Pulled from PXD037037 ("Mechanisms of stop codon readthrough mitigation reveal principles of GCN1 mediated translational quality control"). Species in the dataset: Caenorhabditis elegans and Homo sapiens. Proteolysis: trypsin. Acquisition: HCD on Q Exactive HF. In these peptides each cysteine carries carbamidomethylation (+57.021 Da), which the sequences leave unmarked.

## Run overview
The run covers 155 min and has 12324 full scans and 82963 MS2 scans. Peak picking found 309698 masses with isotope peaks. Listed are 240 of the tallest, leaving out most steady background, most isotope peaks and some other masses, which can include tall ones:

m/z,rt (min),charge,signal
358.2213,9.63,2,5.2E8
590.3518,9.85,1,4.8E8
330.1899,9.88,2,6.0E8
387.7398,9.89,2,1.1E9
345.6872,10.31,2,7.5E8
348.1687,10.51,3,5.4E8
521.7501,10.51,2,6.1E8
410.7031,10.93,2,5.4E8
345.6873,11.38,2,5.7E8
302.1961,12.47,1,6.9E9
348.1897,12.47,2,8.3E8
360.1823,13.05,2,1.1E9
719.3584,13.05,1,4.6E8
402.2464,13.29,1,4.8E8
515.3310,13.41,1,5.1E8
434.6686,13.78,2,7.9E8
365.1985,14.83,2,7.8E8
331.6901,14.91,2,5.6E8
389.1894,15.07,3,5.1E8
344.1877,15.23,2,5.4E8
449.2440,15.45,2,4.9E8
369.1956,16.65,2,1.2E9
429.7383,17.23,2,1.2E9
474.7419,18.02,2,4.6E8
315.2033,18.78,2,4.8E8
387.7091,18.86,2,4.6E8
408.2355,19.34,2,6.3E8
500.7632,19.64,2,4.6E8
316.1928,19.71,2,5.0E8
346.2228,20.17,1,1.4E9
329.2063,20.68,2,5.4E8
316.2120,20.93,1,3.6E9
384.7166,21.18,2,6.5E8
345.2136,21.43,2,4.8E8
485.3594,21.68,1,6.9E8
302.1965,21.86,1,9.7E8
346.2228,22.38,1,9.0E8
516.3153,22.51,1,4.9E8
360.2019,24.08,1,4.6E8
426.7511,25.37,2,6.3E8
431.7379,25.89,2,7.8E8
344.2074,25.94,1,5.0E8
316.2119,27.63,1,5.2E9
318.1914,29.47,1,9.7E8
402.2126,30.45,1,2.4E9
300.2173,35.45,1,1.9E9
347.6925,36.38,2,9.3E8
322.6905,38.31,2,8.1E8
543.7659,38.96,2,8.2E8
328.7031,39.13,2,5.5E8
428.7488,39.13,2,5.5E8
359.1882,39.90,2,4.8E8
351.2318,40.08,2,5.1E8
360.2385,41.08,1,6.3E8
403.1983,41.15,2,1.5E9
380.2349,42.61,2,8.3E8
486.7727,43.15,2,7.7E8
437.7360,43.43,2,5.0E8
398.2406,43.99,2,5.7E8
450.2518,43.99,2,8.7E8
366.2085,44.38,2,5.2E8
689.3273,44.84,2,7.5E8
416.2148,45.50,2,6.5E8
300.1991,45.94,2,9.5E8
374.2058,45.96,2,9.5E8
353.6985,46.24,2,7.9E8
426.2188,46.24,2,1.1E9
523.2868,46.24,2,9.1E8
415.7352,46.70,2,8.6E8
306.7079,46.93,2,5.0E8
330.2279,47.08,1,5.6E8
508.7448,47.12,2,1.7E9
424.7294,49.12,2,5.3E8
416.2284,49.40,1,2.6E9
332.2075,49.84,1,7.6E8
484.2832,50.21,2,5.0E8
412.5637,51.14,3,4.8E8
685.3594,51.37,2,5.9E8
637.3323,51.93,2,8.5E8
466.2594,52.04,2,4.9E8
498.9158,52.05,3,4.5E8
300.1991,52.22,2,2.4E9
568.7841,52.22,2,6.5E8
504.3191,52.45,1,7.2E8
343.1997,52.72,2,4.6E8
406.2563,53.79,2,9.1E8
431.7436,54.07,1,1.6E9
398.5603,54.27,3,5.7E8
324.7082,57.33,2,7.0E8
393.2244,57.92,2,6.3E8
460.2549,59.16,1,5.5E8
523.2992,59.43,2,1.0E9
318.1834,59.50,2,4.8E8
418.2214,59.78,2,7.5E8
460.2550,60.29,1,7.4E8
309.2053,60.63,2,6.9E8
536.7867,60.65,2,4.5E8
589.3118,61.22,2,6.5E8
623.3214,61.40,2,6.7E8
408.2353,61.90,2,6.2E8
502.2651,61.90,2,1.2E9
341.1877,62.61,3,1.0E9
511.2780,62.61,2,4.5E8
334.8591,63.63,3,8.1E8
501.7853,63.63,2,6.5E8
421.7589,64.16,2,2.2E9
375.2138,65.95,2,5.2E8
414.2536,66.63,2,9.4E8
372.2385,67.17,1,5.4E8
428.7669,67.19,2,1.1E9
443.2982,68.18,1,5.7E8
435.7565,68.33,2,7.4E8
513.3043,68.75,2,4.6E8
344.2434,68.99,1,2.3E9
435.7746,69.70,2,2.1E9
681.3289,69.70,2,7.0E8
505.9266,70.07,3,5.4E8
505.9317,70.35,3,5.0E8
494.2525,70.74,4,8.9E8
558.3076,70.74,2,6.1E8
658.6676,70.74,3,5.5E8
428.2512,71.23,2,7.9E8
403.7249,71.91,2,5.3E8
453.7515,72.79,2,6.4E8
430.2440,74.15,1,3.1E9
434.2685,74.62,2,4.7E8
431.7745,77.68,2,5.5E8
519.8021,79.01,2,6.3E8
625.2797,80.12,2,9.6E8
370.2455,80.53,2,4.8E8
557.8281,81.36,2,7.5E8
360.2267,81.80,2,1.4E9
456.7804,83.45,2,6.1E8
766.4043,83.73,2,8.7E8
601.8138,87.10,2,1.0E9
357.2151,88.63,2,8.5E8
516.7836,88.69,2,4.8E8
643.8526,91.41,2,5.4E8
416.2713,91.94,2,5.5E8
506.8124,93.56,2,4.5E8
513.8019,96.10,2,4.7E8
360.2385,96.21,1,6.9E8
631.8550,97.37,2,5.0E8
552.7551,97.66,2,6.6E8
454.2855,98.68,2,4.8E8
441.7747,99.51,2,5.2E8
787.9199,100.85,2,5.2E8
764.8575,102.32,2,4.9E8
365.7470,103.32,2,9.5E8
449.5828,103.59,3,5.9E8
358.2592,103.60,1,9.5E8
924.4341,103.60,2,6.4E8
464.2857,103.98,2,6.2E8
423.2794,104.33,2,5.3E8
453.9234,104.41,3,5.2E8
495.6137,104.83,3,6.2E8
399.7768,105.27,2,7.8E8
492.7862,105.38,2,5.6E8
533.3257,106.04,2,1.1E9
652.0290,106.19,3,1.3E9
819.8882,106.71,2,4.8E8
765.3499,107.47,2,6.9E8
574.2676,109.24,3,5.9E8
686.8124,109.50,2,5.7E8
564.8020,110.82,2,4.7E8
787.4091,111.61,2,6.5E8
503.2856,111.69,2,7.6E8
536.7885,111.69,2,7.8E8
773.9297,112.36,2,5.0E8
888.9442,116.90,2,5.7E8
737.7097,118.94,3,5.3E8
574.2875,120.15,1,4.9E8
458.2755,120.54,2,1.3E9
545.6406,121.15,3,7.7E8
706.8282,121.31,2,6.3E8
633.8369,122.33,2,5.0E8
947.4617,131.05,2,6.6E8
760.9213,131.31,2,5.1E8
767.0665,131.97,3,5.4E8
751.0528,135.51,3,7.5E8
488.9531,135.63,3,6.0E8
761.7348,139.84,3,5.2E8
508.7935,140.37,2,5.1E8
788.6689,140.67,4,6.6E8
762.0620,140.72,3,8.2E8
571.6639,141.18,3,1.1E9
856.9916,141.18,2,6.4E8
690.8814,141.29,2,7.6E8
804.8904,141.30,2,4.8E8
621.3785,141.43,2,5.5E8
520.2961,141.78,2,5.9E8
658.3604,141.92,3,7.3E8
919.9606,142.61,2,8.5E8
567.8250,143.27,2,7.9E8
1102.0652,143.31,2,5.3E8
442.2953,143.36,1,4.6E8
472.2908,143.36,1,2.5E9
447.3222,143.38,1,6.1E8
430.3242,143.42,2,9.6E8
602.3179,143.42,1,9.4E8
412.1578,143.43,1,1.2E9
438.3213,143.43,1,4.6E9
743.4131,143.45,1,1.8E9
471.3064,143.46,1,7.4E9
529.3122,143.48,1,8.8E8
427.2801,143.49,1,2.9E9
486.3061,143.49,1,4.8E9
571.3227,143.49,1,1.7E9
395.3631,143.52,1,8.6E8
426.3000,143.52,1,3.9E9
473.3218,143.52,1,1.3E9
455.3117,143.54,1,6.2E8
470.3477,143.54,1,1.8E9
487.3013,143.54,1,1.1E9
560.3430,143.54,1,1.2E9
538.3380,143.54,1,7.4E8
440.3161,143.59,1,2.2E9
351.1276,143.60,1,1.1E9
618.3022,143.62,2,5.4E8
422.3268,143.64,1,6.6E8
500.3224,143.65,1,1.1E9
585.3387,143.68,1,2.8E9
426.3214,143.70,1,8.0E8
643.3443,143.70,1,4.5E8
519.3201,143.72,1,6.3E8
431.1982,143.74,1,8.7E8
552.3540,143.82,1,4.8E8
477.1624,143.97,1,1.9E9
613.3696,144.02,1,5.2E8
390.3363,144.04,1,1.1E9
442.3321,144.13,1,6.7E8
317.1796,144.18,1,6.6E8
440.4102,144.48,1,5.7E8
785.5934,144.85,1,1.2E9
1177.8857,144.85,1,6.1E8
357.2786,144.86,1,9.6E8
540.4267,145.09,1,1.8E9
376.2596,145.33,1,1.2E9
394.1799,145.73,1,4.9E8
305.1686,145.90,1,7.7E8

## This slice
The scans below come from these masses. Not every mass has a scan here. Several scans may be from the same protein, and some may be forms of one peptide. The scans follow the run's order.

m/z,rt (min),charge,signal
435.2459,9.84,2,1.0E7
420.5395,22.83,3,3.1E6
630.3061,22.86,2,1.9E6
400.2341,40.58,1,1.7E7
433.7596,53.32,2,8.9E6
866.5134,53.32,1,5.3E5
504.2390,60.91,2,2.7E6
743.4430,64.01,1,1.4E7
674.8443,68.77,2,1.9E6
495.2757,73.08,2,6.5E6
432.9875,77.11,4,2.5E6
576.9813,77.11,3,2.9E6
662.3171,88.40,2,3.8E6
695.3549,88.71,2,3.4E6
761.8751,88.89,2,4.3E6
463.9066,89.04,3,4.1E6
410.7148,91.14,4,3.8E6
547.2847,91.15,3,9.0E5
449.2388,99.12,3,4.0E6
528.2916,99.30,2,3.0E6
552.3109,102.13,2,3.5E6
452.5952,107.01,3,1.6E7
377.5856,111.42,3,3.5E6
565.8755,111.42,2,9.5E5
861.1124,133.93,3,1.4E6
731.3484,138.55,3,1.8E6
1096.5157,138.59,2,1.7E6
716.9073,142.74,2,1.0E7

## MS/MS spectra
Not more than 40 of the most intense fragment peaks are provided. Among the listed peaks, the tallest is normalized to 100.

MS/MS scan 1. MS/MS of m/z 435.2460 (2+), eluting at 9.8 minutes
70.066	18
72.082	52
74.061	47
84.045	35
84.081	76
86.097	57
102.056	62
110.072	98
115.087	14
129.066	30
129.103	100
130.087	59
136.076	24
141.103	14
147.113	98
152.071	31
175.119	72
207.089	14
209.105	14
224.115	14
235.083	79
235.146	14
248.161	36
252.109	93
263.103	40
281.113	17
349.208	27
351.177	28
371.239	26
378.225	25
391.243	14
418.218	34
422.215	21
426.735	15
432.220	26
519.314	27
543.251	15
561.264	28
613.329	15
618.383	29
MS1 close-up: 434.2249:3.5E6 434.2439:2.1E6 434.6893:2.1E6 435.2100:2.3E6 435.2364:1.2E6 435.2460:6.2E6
Candidates:
#1 NHVAVTTK | 0.99
From: Zinc finger protein lin-13 (lin-13, Q11107)
Peak assignments:
70.066	18	?
72.082	52	imm V
74.061	47	imm T
84.045	35	?
84.081	76	imm K-NH3
86.097	57	?
102.056	62	?
110.072	98	imm H
115.087	14	?
129.066	30	?
129.103	100	y1-H2O
130.087	59	y1-NH3
136.076	24	?
141.103	14	?
147.113	98	y1
152.071	31	?
175.119	72	?
207.089	14	?
209.105	14	?
224.115	14	a2
235.083	79	b2-NH3
235.146	14	?
248.161	36	y2
252.109	93	b2
263.103	40	?
281.113	17	?
349.208	27	y3
351.177	28	b3
371.239	26	?
378.225	25	y7^2
391.243	14	?
418.218	34	?
422.215	21	b4
426.735	15	precursor-NH3^2
432.220	26	?
519.314	27	y5
543.251	15	?
561.264	28	?
613.329	15	?
618.383	29	y6

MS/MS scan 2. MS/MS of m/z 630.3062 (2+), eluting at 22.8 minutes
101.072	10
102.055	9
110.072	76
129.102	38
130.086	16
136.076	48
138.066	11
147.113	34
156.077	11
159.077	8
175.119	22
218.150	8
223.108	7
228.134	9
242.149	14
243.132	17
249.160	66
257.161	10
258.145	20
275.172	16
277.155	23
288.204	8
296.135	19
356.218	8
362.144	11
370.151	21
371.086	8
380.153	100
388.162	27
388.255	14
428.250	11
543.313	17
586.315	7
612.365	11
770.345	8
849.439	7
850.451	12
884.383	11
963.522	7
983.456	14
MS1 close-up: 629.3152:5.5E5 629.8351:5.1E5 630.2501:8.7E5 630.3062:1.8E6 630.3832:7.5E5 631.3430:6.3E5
Candidates:
#1 YIVNGEHDANK | 0.90
From: Eukaryotic translation initiation factor 5 (C37C3.2, Q22918)
Peak assignments:
101.072	10	?
102.055	9	imm E
110.072	76	imm H
129.102	38	y1-H2O
130.086	16	y1-NH3
136.076	48	imm Y
138.066	11	?
147.113	34	y1
156.077	11	?
159.077	8	?
175.119	22	?
218.150	8	?
223.108	7	?
228.134	9	?
242.149	14	?
243.132	17	?
249.160	66	a2
257.161	10	?
258.145	20	?
275.172	16	?
277.155	23	b2
288.204	8	?
296.135	19	?
356.218	8	?
362.144	11	?
370.151	21	?
371.086	8	?
380.153	100	?
388.162	27	?
388.255	14	?
428.250	11	?
543.313	17	?
586.315	7	?
612.365	11	?
770.345	8	y7
849.439	7	?
850.451	12	?
884.383	11	y8
963.522	7	?
983.456	14	y9

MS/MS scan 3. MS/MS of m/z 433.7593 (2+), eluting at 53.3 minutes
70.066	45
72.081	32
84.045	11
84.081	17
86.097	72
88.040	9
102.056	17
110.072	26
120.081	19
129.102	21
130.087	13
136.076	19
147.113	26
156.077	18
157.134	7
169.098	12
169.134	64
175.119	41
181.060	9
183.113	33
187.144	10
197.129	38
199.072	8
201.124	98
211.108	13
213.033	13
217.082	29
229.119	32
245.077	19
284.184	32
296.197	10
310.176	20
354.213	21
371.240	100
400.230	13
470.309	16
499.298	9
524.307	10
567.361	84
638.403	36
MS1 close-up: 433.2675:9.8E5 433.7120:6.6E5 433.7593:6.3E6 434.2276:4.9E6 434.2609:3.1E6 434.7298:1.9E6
Candidates:
#1 EVAPVPVR | 0.98
From: Alpha-mannosidase (aman-2, Q2PJ74)
Peak assignments:
70.066	45	imm P
72.081	32	imm V
84.045	11	imm E-H2O
84.081	17	?
86.097	72	?
88.040	9	?
102.056	17	a1
110.072	26	?
120.081	19	?
129.102	21	?
130.087	13	?
136.076	19	?
147.113	26	?
156.077	18	?
157.134	7	?
169.098	12	int. AP
169.134	64	int. PV-CO
175.119	41	y1
181.060	9	?
183.113	33	?
187.144	10	?
197.129	38	int. PV
199.072	8	?
201.124	98	a2
211.108	13	b2-H2O
213.033	13	?
217.082	29	?
229.119	32	b2
245.077	19	?
284.184	32	y5^2
296.197	10	int. VPV
310.176	20	?
354.213	21	y3-NH3
371.240	100	y3
400.230	13	?
470.309	16	y4
499.298	9	?
524.307	10	?
567.361	84	y5
638.403	36	y6

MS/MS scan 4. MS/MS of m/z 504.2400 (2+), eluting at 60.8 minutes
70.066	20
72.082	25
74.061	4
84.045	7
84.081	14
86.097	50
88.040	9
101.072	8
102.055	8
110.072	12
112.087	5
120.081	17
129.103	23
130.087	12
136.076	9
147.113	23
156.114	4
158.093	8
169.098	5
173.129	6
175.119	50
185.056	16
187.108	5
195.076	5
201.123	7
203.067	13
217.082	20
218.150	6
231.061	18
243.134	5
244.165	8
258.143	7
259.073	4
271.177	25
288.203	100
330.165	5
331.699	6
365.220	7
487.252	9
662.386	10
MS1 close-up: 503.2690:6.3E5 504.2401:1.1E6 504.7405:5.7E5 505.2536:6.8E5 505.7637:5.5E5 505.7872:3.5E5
Candidates:
#1 DDDPTVFAK | 0.99
From: Neuropeptide-like peptide 36 (C24A3.2, Q18124)
Peak assignments:
70.066	20	imm P
72.082	25	imm V
74.061	4	imm T
84.045	7	?
84.081	14	imm K-NH3
86.097	50	?
88.040	9	a1
101.072	8	?
102.055	8	?
110.072	12	?
112.087	5	?
120.081	17	imm F
129.103	23	y1-H2O
130.087	12	y1-NH3
136.076	9	?
147.113	23	y1
156.114	4	?
158.093	8	?
169.098	5	?
173.129	6	?
175.119	50	?
185.056	16	?
187.108	5	?
195.076	5	?
201.123	7	y2-NH3
203.067	13	a2
217.082	20	?
218.150	6	y2
231.061	18	b2
243.134	5	?
244.165	8	?
258.143	7	?
259.073	4	?
271.177	25	?
288.203	100	?
330.165	5	?
331.699	6	y6^2
365.220	7	y3
487.252	9	?
662.386	10	y6

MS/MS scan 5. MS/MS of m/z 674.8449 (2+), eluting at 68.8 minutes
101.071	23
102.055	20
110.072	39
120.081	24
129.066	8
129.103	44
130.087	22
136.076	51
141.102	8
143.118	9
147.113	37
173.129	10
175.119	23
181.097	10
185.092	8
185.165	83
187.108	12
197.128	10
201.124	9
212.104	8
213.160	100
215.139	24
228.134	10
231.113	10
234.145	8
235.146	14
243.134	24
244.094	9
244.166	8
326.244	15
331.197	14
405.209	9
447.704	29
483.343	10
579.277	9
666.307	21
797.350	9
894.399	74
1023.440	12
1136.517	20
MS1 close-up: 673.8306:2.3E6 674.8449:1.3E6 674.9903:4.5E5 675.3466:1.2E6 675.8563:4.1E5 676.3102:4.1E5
Candidates:
#1 IVIEPMSSSSGNK | 0.99
From: Alpha-mannosidase (aman-2, Q2PJ74)
Peak assignments:
101.071	23	?
102.055	20	imm E
110.072	39	?
120.081	24	?
129.066	8	?
129.103	44	y1-H2O
130.087	22	y1-NH3
136.076	51	?
141.102	8	?
143.118	9	?
147.113	37	y1
173.129	10	?
175.119	23	?
181.097	10	?
185.092	8	?
185.165	83	a2
187.108	12	?
197.128	10	?
201.124	9	?
212.104	8	?
213.160	100	b2
215.139	24	int. IE-CO
228.134	10	?
231.113	10	?
234.145	8	?
235.146	14	?
243.134	24	int. IE
244.094	9	?
244.166	8	?
326.244	15	b3
331.197	14	?
405.209	9	y4
447.704	29	y9^2
483.343	10	?
579.277	9	y6
666.307	21	y7
797.350	9	y8
894.399	74	y9
1023.440	12	y10
1136.517	20	y11

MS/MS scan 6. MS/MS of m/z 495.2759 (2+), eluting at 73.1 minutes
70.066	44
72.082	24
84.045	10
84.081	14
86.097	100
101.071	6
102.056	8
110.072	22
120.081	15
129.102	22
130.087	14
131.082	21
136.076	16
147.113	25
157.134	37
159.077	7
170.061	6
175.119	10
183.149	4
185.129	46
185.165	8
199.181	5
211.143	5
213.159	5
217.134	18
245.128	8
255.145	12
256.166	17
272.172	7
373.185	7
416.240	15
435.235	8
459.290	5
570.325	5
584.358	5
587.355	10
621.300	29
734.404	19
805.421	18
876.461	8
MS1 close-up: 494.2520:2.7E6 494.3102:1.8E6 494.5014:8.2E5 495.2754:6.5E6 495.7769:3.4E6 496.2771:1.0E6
Candidates:
#1 LAALGEYPR | 0.99
From: PLCXc domain-containing protein (CELE_F38E9.1, Q20177)
Peak assignments:
70.066	44	imm P
72.082	24	?
84.045	10	imm E-H2O
84.081	14	?
86.097	100	imm L/I
101.071	6	?
102.056	8	imm E
110.072	22	?
120.081	15	?
129.102	22	?
130.087	14	?
131.082	21	?
136.076	16	imm Y
147.113	25	?
157.134	37	a2
159.077	7	?
170.061	6	?
175.119	10	y1
183.149	4	?
185.129	46	b2
185.165	8	?
199.181	5	?
211.143	5	?
213.159	5	?
217.134	18	?
245.128	8	?
255.145	12	y2-NH3
256.166	17	b3
272.172	7	y2
373.185	7	?
416.240	15	?
435.235	8	y3
459.290	5	?
570.325	5	?
584.358	5	?
587.355	10	?
621.300	29	y5
734.404	19	?
805.421	18	y7
876.461	8	y8

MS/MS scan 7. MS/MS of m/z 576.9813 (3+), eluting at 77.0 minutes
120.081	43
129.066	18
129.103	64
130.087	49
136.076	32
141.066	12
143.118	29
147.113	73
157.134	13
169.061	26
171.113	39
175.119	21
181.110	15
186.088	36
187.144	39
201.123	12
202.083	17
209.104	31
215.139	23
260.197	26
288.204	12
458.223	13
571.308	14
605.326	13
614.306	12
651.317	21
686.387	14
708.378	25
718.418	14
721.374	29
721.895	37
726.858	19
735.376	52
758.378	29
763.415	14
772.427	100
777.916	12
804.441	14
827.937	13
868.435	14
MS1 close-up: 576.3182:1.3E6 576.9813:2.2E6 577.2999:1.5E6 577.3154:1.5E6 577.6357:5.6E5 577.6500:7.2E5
Candidates:
#1 GQTALRDEAERLELK | 0.90
From: Eukaryotic translation initiation factor 5 (C37C3.2, Q22918)
Peak assignments:
120.081	43	?
129.066	18	?
129.103	64	y1-H2O
130.087	49	y1-NH3
136.076	32	?
141.066	12	?
143.118	29	?
147.113	73	y1
157.134	13	?
169.061	26	b2-NH3
171.113	39	?
175.119	21	?
181.110	15	?
186.088	36	b2
187.144	39	?
201.123	12	?
202.083	17	?
209.104	31	?
215.139	23	?
260.197	26	y2
288.204	12	?
458.223	13	?
571.308	14	precursor-NH3^3
605.326	13	?
614.306	12	b11^2
651.317	21	?
686.387	14	y11^2
708.378	25	?
718.418	14	?
721.374	29	?
721.895	37	y12^2
726.858	19	b13-NH3^2
735.376	52	b13^2
758.378	29	?
763.415	14	y13-H2O^2
772.427	100	y13^2
777.916	12	?
804.441	14	?
827.937	13	y14-NH3^2
868.435	14	?

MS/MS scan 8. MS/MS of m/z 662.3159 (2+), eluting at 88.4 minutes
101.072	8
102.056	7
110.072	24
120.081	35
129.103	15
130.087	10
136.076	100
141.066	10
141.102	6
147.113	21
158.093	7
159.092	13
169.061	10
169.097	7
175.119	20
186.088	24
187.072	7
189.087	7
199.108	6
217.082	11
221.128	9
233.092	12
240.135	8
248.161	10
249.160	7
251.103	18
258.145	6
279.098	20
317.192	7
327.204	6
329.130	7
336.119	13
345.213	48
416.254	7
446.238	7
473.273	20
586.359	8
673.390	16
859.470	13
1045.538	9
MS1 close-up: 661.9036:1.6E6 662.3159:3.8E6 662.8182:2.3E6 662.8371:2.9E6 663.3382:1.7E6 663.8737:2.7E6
Candidates:
#1 YN[+0.9840]GEWSIGAPTK | 0.98
From: Calnexin (cnx-1, P34652)
Peak assignments:
101.072	8	?
102.056	7	imm E
110.072	24	?
120.081	35	?
129.103	15	y1-H2O
130.087	10	y1-NH3
136.076	100	imm Y
141.066	10	?
141.102	6	int. AP-CO
147.113	21	y1
158.093	7	?
159.092	13	imm W
169.061	10	int. GE-H2O
169.097	7	int. AP
175.119	20	?
186.088	24	?
187.072	7	int. GE
189.087	7	?
199.108	6	int. PT
217.082	11	?
221.128	9	?
233.092	12	?
240.135	8	int. SIG-H2O
248.161	10	y2
249.160	7	?
251.103	18	a2
258.145	6	int. SIG
279.098	20	b2
317.192	7	?
327.204	6	y3-H2O
329.130	7	?
336.119	13	b3
345.213	48	y3
416.254	7	y4
446.238	7	?
473.273	20	y5
586.359	8	y6
673.390	16	y7
859.470	13	y8
1045.538	9	y10

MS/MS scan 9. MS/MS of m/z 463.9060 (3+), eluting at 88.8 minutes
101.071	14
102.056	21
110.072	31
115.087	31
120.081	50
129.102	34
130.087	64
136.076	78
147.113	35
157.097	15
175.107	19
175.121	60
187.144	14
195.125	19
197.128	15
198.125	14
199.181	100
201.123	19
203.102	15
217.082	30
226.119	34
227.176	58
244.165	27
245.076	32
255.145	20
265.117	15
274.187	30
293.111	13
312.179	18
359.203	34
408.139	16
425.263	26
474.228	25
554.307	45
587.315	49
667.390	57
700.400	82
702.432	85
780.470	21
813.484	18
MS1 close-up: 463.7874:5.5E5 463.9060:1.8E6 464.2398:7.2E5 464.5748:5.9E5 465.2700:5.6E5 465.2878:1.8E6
Candidates:
#1 TTDEYILELHR | 0.99
From: Lipase (lipl-7, O17766)
Peak assignments:
101.071	14	?
102.056	21	imm E
110.072	31	imm H
115.087	31	?
120.081	50	?
129.102	34	?
130.087	64	?
136.076	78	imm Y
147.113	35	?
157.097	15	?
175.107	19	a2
175.121	60	y1
187.144	14	?
195.125	19	?
197.128	15	?
198.125	14	?
199.181	100	?
201.123	19	?
203.102	15	b2
217.082	30	?
226.119	34	?
227.176	58	?
244.165	27	?
245.076	32	?
255.145	20	?
265.117	15	?
274.187	30	?
293.111	13	?
312.179	18	y2
359.203	34	?
408.139	16	int. DEY
425.263	26	y3
474.228	25	?
554.307	45	y4
587.315	49	?
667.390	57	y5
700.400	82	?
702.432	85	?
780.470	21	y6
813.484	18	?

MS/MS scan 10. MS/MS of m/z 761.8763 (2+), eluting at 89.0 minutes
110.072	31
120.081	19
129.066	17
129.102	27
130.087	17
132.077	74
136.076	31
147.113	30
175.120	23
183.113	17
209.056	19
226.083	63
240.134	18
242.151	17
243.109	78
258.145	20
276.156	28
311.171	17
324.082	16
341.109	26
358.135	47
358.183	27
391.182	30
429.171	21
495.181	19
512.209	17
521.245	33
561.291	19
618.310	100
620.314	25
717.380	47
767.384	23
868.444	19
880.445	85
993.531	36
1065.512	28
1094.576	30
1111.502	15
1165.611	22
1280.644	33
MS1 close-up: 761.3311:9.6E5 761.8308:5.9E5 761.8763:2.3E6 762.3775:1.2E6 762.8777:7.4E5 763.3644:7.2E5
Candidates:
#1 NQDATIYVGGLDEK | 0.99
From: Splicing factor 3B subunit 4 (sap-49, Q09442)
Peak assignments:
110.072	31	?
120.081	19	?
129.066	17	?
129.102	27	y1-H2O
130.087	17	y1-NH3
132.077	74	?
136.076	31	imm Y
147.113	30	y1
175.120	23	?
183.113	17	?
209.056	19	?
226.083	63	b2-NH3
240.134	18	?
242.151	17	?
243.109	78	b2
258.145	20	y2-H2O
276.156	28	y2
311.171	17	?
324.082	16	?
341.109	26	b3-NH3
358.135	47	b3
358.183	27	?
391.182	30	y3
429.171	21	b4
495.181	19	?
512.209	17	b5-H2O
521.245	33	?
561.291	19	y5
618.310	100	y6
620.314	25	?
717.380	47	y7
767.384	23	?
868.444	19	?
880.445	85	y8
993.531	36	y9
1065.512	28	?
1094.576	30	y10
1111.502	15	?
1165.611	22	y11
1280.644	33	y12

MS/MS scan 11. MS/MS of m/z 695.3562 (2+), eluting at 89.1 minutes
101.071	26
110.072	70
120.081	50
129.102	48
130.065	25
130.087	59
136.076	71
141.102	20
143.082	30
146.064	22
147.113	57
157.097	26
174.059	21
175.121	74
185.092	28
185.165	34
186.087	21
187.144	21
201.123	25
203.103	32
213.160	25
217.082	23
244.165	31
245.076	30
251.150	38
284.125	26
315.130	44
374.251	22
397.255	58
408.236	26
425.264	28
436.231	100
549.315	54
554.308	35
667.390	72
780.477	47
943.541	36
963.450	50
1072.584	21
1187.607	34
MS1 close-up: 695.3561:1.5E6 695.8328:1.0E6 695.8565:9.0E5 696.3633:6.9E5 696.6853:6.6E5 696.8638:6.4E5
The same neutral mass as scan 9, in a different charge state and at about the same time. Recurring here: that scan's b2, y1, y3, y4, y5 and y6.
Candidates:
#1 TTDEYILELHR | 0.99
From: Lipase (lipl-7, O17766)
Peak assignments:
101.071	26	?
110.072	70	imm H
120.081	50	?
129.102	48	?
130.065	25	?
130.087	59	?
136.076	71	imm Y
141.102	20	?
143.082	30	?
146.064	22	?
147.113	57	?
157.097	26	?
174.059	21	?
175.121	74	y1
185.092	28	b2-H2O
185.165	34	?
186.087	21	?
187.144	21	?
201.123	25	?
203.103	32	b2
213.160	25	?
217.082	23	?
244.165	31	?
245.076	30	?
251.150	38	?
284.125	26	?
315.130	44	?
374.251	22	?
397.255	58	?
408.236	26	y3-NH3
425.264	28	y3
436.231	100	?
549.315	54	?
554.308	35	y4
667.390	72	y5
780.477	47	y6
943.541	36	y7
963.450	50	?
1072.584	21	y8
1187.607	34	y9

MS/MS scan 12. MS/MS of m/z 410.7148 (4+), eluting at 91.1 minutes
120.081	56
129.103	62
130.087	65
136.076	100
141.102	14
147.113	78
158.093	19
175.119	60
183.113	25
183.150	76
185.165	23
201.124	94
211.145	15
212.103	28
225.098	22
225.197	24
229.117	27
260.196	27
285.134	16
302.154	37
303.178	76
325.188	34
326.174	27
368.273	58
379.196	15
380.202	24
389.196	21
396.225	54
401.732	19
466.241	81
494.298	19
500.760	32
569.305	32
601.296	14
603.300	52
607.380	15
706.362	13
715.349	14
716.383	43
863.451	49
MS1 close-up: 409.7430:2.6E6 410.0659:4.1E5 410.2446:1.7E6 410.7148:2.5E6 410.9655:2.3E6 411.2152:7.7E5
Candidates:
#1 PIDLNSHFIHYGAR | 0.99
From: Alpha-mannosidase (aman-2, Q2PJ74)
Peak assignments:
120.081	56	imm F
129.103	62	?
130.087	65	?
136.076	100	imm Y
141.102	14	?
147.113	78	?
158.093	19	y1-NH3
175.119	60	y1
183.113	25	?
183.150	76	a2
185.165	23	?
201.124	94	int. ID-CO
211.145	15	b2
212.103	28	?
225.098	22	int. SH
225.197	24	?
229.117	27	int. ID
260.196	27	?
285.134	16	int. HF
302.154	37	y5^2
303.178	76	y3
325.188	34	?
326.174	27	b3
368.273	58	?
379.196	15	?
380.202	24	?
389.196	21	b7^2
396.225	54	?
401.732	19	?
466.241	81	y4
494.298	19	?
500.760	32	y8^2
569.305	32	?
601.296	14	y10^2
603.300	52	y5
607.380	15	?
706.362	13	?
715.349	14	y12^2
716.383	43	y6
863.451	49	y7

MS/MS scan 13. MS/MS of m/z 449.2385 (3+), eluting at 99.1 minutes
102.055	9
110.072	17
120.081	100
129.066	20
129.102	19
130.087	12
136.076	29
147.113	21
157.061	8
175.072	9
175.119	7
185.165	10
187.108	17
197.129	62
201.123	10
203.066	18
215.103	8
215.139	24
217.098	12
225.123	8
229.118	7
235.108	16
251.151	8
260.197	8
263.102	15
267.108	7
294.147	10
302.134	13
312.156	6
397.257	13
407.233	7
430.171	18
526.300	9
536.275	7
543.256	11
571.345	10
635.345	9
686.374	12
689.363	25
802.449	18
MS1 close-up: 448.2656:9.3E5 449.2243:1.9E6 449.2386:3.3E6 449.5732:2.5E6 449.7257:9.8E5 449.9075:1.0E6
Candidates:
#1 EISDVLYEHIK | 0.99
From: Vacuolar protein-sorting-associated protein 36 (vps-36, Q19519)
Peak assignments:
102.055	9	a1
110.072	17	imm H
120.081	100	?
129.066	20	?
129.102	19	y1-H2O
130.087	12	y1-NH3
136.076	29	imm Y
147.113	21	y1
157.061	8	?
175.072	9	?
175.119	7	?
185.165	10	?
187.108	17	?
197.129	62	?
201.123	10	?
203.066	18	?
215.103	8	?
215.139	24	a2
217.098	12	?
225.123	8	b2-H2O
229.118	7	?
235.108	16	?
251.151	8	?
260.197	8	y2
263.102	15	?
267.108	7	?
294.147	10	?
302.134	13	int. SDV
312.156	6	b3-H2O
397.257	13	y3
407.233	7	?
430.171	18	int. YEH
526.300	9	y4
536.275	7	?
543.256	11	int. LYEH
571.345	10	?
635.345	9	?
686.374	12	?
689.363	25	y5
802.449	18	y6

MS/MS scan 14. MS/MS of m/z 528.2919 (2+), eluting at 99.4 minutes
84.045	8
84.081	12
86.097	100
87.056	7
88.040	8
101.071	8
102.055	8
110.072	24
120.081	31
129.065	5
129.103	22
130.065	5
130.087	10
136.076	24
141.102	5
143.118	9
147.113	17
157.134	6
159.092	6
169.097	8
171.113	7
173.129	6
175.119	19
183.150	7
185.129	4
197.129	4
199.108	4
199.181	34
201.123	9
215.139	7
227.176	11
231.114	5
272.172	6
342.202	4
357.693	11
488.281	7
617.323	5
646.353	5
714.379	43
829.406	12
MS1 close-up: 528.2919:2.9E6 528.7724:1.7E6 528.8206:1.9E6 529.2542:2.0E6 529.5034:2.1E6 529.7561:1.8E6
Candidates:
#1 LLDPEEALR | 0.99
From: Zinc finger protein lin-13 (lin-13, Q11107)
Peak assignments:
84.045	8	imm E-H2O
84.081	12	?
86.097	100	imm L/I
87.056	7	?
88.040	8	imm D
101.071	8	?
102.055	8	imm E
110.072	24	?
120.081	31	?
129.065	5	?
129.103	22	?
130.065	5	?
130.087	10	?
136.076	24	?
141.102	5	?
143.118	9	?
147.113	17	?
157.134	6	int. AL-CO
159.092	6	?
169.097	8	?
171.113	7	?
173.129	6	?
175.119	19	y1
183.150	7	?
185.129	4	int. AL
197.129	4	?
199.108	4	?
199.181	34	a2
201.123	9	?
215.139	7	?
227.176	11	b2
231.114	5	?
272.172	6	?
342.202	4	b3
357.693	11	y6^2
488.281	7	y4
617.323	5	y5
646.353	5	?
714.379	43	y6
829.406	12	y7

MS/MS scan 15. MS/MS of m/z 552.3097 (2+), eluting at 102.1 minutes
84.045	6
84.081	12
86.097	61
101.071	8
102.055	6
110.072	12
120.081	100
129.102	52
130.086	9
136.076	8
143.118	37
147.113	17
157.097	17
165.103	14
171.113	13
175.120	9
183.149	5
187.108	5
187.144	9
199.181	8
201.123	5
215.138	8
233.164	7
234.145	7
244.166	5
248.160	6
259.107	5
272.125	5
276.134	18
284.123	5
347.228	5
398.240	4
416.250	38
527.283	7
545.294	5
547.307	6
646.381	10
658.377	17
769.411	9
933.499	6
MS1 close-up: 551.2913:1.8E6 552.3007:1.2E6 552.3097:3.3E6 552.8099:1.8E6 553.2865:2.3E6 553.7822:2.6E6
Candidates:
#1 GIFQLEPATK | 0.99
From: Glycosyl hydrolase family 63 C-terminal domain-containing protein (CELE_R03E9.2, Q21662)
Peak assignments:
84.045	6	imm E-H2O
84.081	12	imm K-NH3
86.097	61	imm L/I
101.071	8	imm Q
102.055	6	imm E
110.072	12	?
120.081	100	imm F
129.102	52	y1-H2O
130.086	9	y1-NH3
136.076	8	?
143.118	37	a2
147.113	17	y1
157.097	17	?
165.103	14	?
171.113	13	b2
175.120	9	?
183.149	5	?
187.108	5	?
187.144	9	?
199.181	8	?
201.123	5	?
215.138	8	?
233.164	7	?
234.145	7	?
244.166	5	?
248.160	6	y2
259.107	5	?
272.125	5	?
276.134	18	int. FQ
284.123	5	?
347.228	5	?
398.240	4	y4-H2O
416.250	38	y4
527.283	7	y5-H2O
545.294	5	y5
547.307	6	?
646.381	10	?
658.377	17	y6
769.411	9	y7-NH3
933.499	6	y8

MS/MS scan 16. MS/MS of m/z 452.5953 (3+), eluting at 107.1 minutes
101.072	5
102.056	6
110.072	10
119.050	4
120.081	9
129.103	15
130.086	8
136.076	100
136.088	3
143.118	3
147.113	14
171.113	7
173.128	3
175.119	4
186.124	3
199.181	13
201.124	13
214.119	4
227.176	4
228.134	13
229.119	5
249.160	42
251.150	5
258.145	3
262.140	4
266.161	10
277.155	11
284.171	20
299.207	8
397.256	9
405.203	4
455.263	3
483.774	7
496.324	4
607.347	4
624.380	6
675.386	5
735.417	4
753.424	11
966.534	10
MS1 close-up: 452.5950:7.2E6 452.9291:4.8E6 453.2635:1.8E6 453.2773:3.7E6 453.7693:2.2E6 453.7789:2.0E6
Candidates:
#1 YLLGGVEQVIHK | 0.99
From: Eukaryotic translation initiation factor 5 (C37C3.2, Q22918)
Peak assignments:
101.072	5	imm Q
102.056	6	imm E
110.072	10	imm H
119.050	4	?
120.081	9	?
129.103	15	y1-H2O
130.086	8	y1-NH3
136.076	100	imm Y
136.088	3	?
143.118	3	int. LG-CO
147.113	14	y1
171.113	7	int. LG
173.128	3	?
175.119	4	?
186.124	3	?
199.181	13	int. LL-CO
201.124	13	int. VE-CO
214.119	4	int. GGV
227.176	4	int. LL
228.134	13	int. QV
229.119	5	int. VE
249.160	42	a2
251.150	5	int. IH
258.145	3	?
262.140	4	?
266.161	10	y2-H2O
277.155	11	b2
284.171	20	y2
299.207	8	?
397.256	9	y3
405.203	4	?
455.263	3	y8^2
483.774	7	y9^2
496.324	4	y4
607.347	4	?
624.380	6	y5
675.386	5	?
735.417	4	y6-H2O
753.424	11	y6
966.534	10	y9

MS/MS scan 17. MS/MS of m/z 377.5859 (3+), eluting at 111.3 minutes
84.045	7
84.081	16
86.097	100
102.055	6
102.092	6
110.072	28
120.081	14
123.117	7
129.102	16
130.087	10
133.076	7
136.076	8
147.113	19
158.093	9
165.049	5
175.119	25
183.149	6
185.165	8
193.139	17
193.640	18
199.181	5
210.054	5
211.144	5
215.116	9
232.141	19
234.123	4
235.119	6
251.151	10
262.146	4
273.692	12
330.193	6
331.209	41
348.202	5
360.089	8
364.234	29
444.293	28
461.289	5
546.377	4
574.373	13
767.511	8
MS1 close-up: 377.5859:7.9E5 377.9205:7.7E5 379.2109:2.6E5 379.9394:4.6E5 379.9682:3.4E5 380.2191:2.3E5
Candidates:
#1 LLHPLILVGR | 0.98
From: TASPase homolog (tasp-1, G5EF83)
Peak assignments:
84.045	7	?
84.081	16	?
86.097	100	imm L/I
102.055	6	?
102.092	6	?
110.072	28	imm H
120.081	14	?
123.117	7	?
129.102	16	?
130.087	10	?
133.076	7	?
136.076	8	?
147.113	19	?
158.093	9	y1-NH3
165.049	5	?
175.119	25	y1
183.149	6	int. PL-CO
185.165	8	?
193.139	17	?
193.640	18	?
199.181	5	a2
210.054	5	?
211.144	5	int. PL
215.116	9	y2-NH3
232.141	19	y2
234.123	4	?
235.119	6	int. HP
251.151	10	int. LH
262.146	4	?
273.692	12	?
330.193	6	?
331.209	41	y3
348.202	5	int. LHP
360.089	8	?
364.234	29	b3
444.293	28	y4
461.289	5	b4
546.377	4	a5
574.373	13	b5
767.511	8	y7

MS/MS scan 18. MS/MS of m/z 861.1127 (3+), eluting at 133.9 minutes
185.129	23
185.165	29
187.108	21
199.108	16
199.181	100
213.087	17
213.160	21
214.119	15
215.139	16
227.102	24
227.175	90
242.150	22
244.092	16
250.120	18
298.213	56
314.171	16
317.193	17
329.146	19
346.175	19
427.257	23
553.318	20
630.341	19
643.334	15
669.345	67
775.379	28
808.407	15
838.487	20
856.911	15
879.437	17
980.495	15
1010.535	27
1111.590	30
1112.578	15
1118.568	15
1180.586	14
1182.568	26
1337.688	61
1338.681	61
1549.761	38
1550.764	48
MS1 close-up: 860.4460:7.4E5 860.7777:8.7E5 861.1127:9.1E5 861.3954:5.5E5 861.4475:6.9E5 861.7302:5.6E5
Candidates:
#1 LIALGADVNYPDPETGDTALHVAAR with an M+2 precursor | 0.90
From: Arf-GAP domain-containing protein (git-1, Q19467)
Peak assignments:
185.129	23	int. IA
185.165	29	?
187.108	21	?
199.108	16	int. PE-CO
199.181	100	a2
213.087	17	int. PD
213.160	21	?
214.119	15	int. VN
215.139	16	?
227.102	24	int. PE
227.175	90	b2
242.150	22	int. ALG
244.092	16	int. GAD
250.120	18	?
298.213	56	b3
314.171	16	?
317.193	17	y3
329.146	19	int. DVN
346.175	19	?
427.257	23	?
553.318	20	y5
630.341	19	?
643.334	15	?
669.345	67	y13^2
775.379	28	y15^2
808.407	15	?
838.487	20	y8
856.911	15	y16^2
879.437	17	?
980.495	15	?
1010.535	27	y10
1111.590	30	y11
1112.578	15	?
1118.568	15	?
1180.586	14	?
1182.568	26	?
1337.688	61	y13
1338.681	61	y13 isotope
1549.761	38	y15
1550.764	48	y15 isotope

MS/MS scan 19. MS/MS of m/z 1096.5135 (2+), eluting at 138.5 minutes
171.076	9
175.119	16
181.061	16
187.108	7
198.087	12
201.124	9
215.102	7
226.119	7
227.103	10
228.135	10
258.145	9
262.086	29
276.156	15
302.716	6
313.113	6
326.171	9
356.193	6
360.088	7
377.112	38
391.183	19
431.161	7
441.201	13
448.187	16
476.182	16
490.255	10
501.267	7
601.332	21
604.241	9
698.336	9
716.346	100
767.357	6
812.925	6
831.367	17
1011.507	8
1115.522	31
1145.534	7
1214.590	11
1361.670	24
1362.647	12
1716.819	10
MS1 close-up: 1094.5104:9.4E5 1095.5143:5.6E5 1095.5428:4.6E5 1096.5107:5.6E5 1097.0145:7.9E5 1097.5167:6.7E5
Candidates:
#1 NM[+15.9949]DVGANIFVGNLDPEVDEK | 0.99
From: Splicing factor 3B subunit 4 (sap-49, Q09442)
Peak assignments:
171.076	9	?
175.119	16	?
181.061	16	?
187.108	7	int. DV-CO
198.087	12	b2-CH4SO
201.124	9	?
215.102	7	int. DV
226.119	7	?
227.103	10	int. PE
228.135	10	int. NI
258.145	9	y2-H2O
262.086	29	b2
276.156	15	y2
302.716	6	?
313.113	6	b3-CH4SO
326.171	9	int. LDP
356.193	6	int. GANI
360.088	7	b3-NH3
377.112	38	b3
391.183	19	y3
431.161	7	?
441.201	13	int. DPEV
448.187	16	a4
476.182	16	b4
490.255	10	y4
501.267	7	?
601.332	21	?
604.241	9	b6
698.336	9	y6-H2O
716.346	100	y6
767.357	6	?
812.925	6	?
831.367	17	b8
1011.507	8	?
1115.522	31	y10
1145.534	7	?
1214.590	11	y11
1361.670	24	?
1362.647	12	?
1716.819	10	?

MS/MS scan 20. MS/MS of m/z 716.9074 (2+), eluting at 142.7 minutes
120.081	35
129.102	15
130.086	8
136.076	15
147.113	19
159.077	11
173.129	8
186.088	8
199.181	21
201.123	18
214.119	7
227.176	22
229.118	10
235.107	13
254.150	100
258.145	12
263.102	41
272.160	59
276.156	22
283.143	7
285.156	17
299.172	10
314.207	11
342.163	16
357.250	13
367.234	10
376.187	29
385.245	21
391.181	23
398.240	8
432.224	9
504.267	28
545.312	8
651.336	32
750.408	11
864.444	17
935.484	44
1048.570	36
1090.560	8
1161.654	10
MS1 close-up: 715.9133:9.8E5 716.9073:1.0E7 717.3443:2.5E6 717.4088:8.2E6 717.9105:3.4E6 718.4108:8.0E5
Candidates:
#1 ASLLLANVFLDEK | 0.99
From: Eukaryotic translation initiation factor 5 (C37C3.2, Q22918)
Peak assignments:
120.081	35	imm F
129.102	15	y1-H2O
130.086	8	y1-NH3
136.076	15	?
147.113	19	y1
159.077	11	b2
173.129	8	int. SL-CO
186.088	8	int. AN
199.181	21	int. LL-CO
201.123	18	int. SL
214.119	7	int. NV
227.176	22	int. LL
229.118	10	int. LD
235.107	13	?
254.150	100	b3-H2O
258.145	12	y2-H2O
263.102	41	?
272.160	59	b3
276.156	22	y2
283.143	7	?
285.156	17	int. ANV
299.172	10	int. LAN
314.207	11	int. SLL
342.163	16	?
357.250	13	a4
367.234	10	b4-H2O
376.187	29	int. FLD
385.245	21	b4
391.181	23	y3
398.240	8	int. LANV
432.224	9	int. ANVF
504.267	28	y4
545.312	8	?
651.336	32	y5
750.408	11	y6
864.444	17	y7
935.484	44	y8
1048.570	36	y9
1090.560	8	?
1161.654	10	y10

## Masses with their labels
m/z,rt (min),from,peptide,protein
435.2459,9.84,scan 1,NHVAVTTK,lin-13
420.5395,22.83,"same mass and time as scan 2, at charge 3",YIVNGEHDANK,C37C3.2
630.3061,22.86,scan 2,YIVNGEHDANK,C37C3.2
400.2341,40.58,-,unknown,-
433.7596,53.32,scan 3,EVAPVPVR,aman-2
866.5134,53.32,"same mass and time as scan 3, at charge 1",EVAPVPVR,aman-2
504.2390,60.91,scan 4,DDDPTVFAK,C24A3.2
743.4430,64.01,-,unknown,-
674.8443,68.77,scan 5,IVIEPMSSSSGNK,aman-2
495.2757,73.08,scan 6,LAALGEYPR,PLCXc domain-containing protein (Q20177)
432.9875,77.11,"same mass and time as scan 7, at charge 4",GQTALRDEAERLELK,C37C3.2
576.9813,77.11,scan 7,GQTALRDEAERLELK,C37C3.2
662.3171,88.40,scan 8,YN[+0.9840]GEWSIGAPTK,cnx-1
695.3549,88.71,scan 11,TTDEYILELHR,lipl-7
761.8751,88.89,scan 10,NQDATIYVGGLDEK,sap-49
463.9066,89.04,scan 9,TTDEYILELHR,lipl-7
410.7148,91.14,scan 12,PIDLNSHFIHYGAR,aman-2
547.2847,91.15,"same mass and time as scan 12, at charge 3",PIDLNSHFIHYGAR,aman-2
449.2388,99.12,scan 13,EISDVLYEHIK,vps-36
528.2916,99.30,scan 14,LLDPEEALR,lin-13
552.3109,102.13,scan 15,GIFQLEPATK,Glycosyl hydrolase family 63 C-terminal domain-containing protein (Q21662)
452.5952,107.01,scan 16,YLLGGVEQVIHK,C37C3.2
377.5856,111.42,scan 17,LLHPLILVGR,tasp-1
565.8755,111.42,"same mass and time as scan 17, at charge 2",LLHPLILVGR,tasp-1
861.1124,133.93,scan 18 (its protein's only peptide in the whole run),LIALGADVNYPDPETGDTALHVAAR with an M+2 precursor,git-1 (rests on one peptide)
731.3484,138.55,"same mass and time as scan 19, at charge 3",NM[+15.9949]DVGANIFVGNLDPEVDEK,sap-49
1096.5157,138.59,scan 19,NM[+15.9949]DVGANIFVGNLDPEVDEK,sap-49
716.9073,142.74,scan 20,ASLLLANVFLDEK,C37C3.2

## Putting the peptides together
- Scans 1 and 14: 2 peptides of Zinc finger protein lin-13 (lin-13, Q11107). These scans cover residues 712-720 and 1921-1928 of its 2248 residues.
- Scans 2, 7, 16 and 20: 4 peptides of Eukaryotic translation initiation factor 5 (C37C3.2, Q22918). These scans cover residues 74-84, 244-258, 261-273 and 300-311 of its 436 residues.
- Scans 3, 5 and 12: 3 peptides of Alpha-mannosidase (aman-2, Q2PJ74). These scans cover residues 97-104, 783-796 and 986-998 of its 1145 residues.
- Scans 10 and 19: 2 peptides of Splicing factor 3B subunit 4 (sap-49, Q09442). These scans cover residues 10-23 and 95-114 of its 388 residues.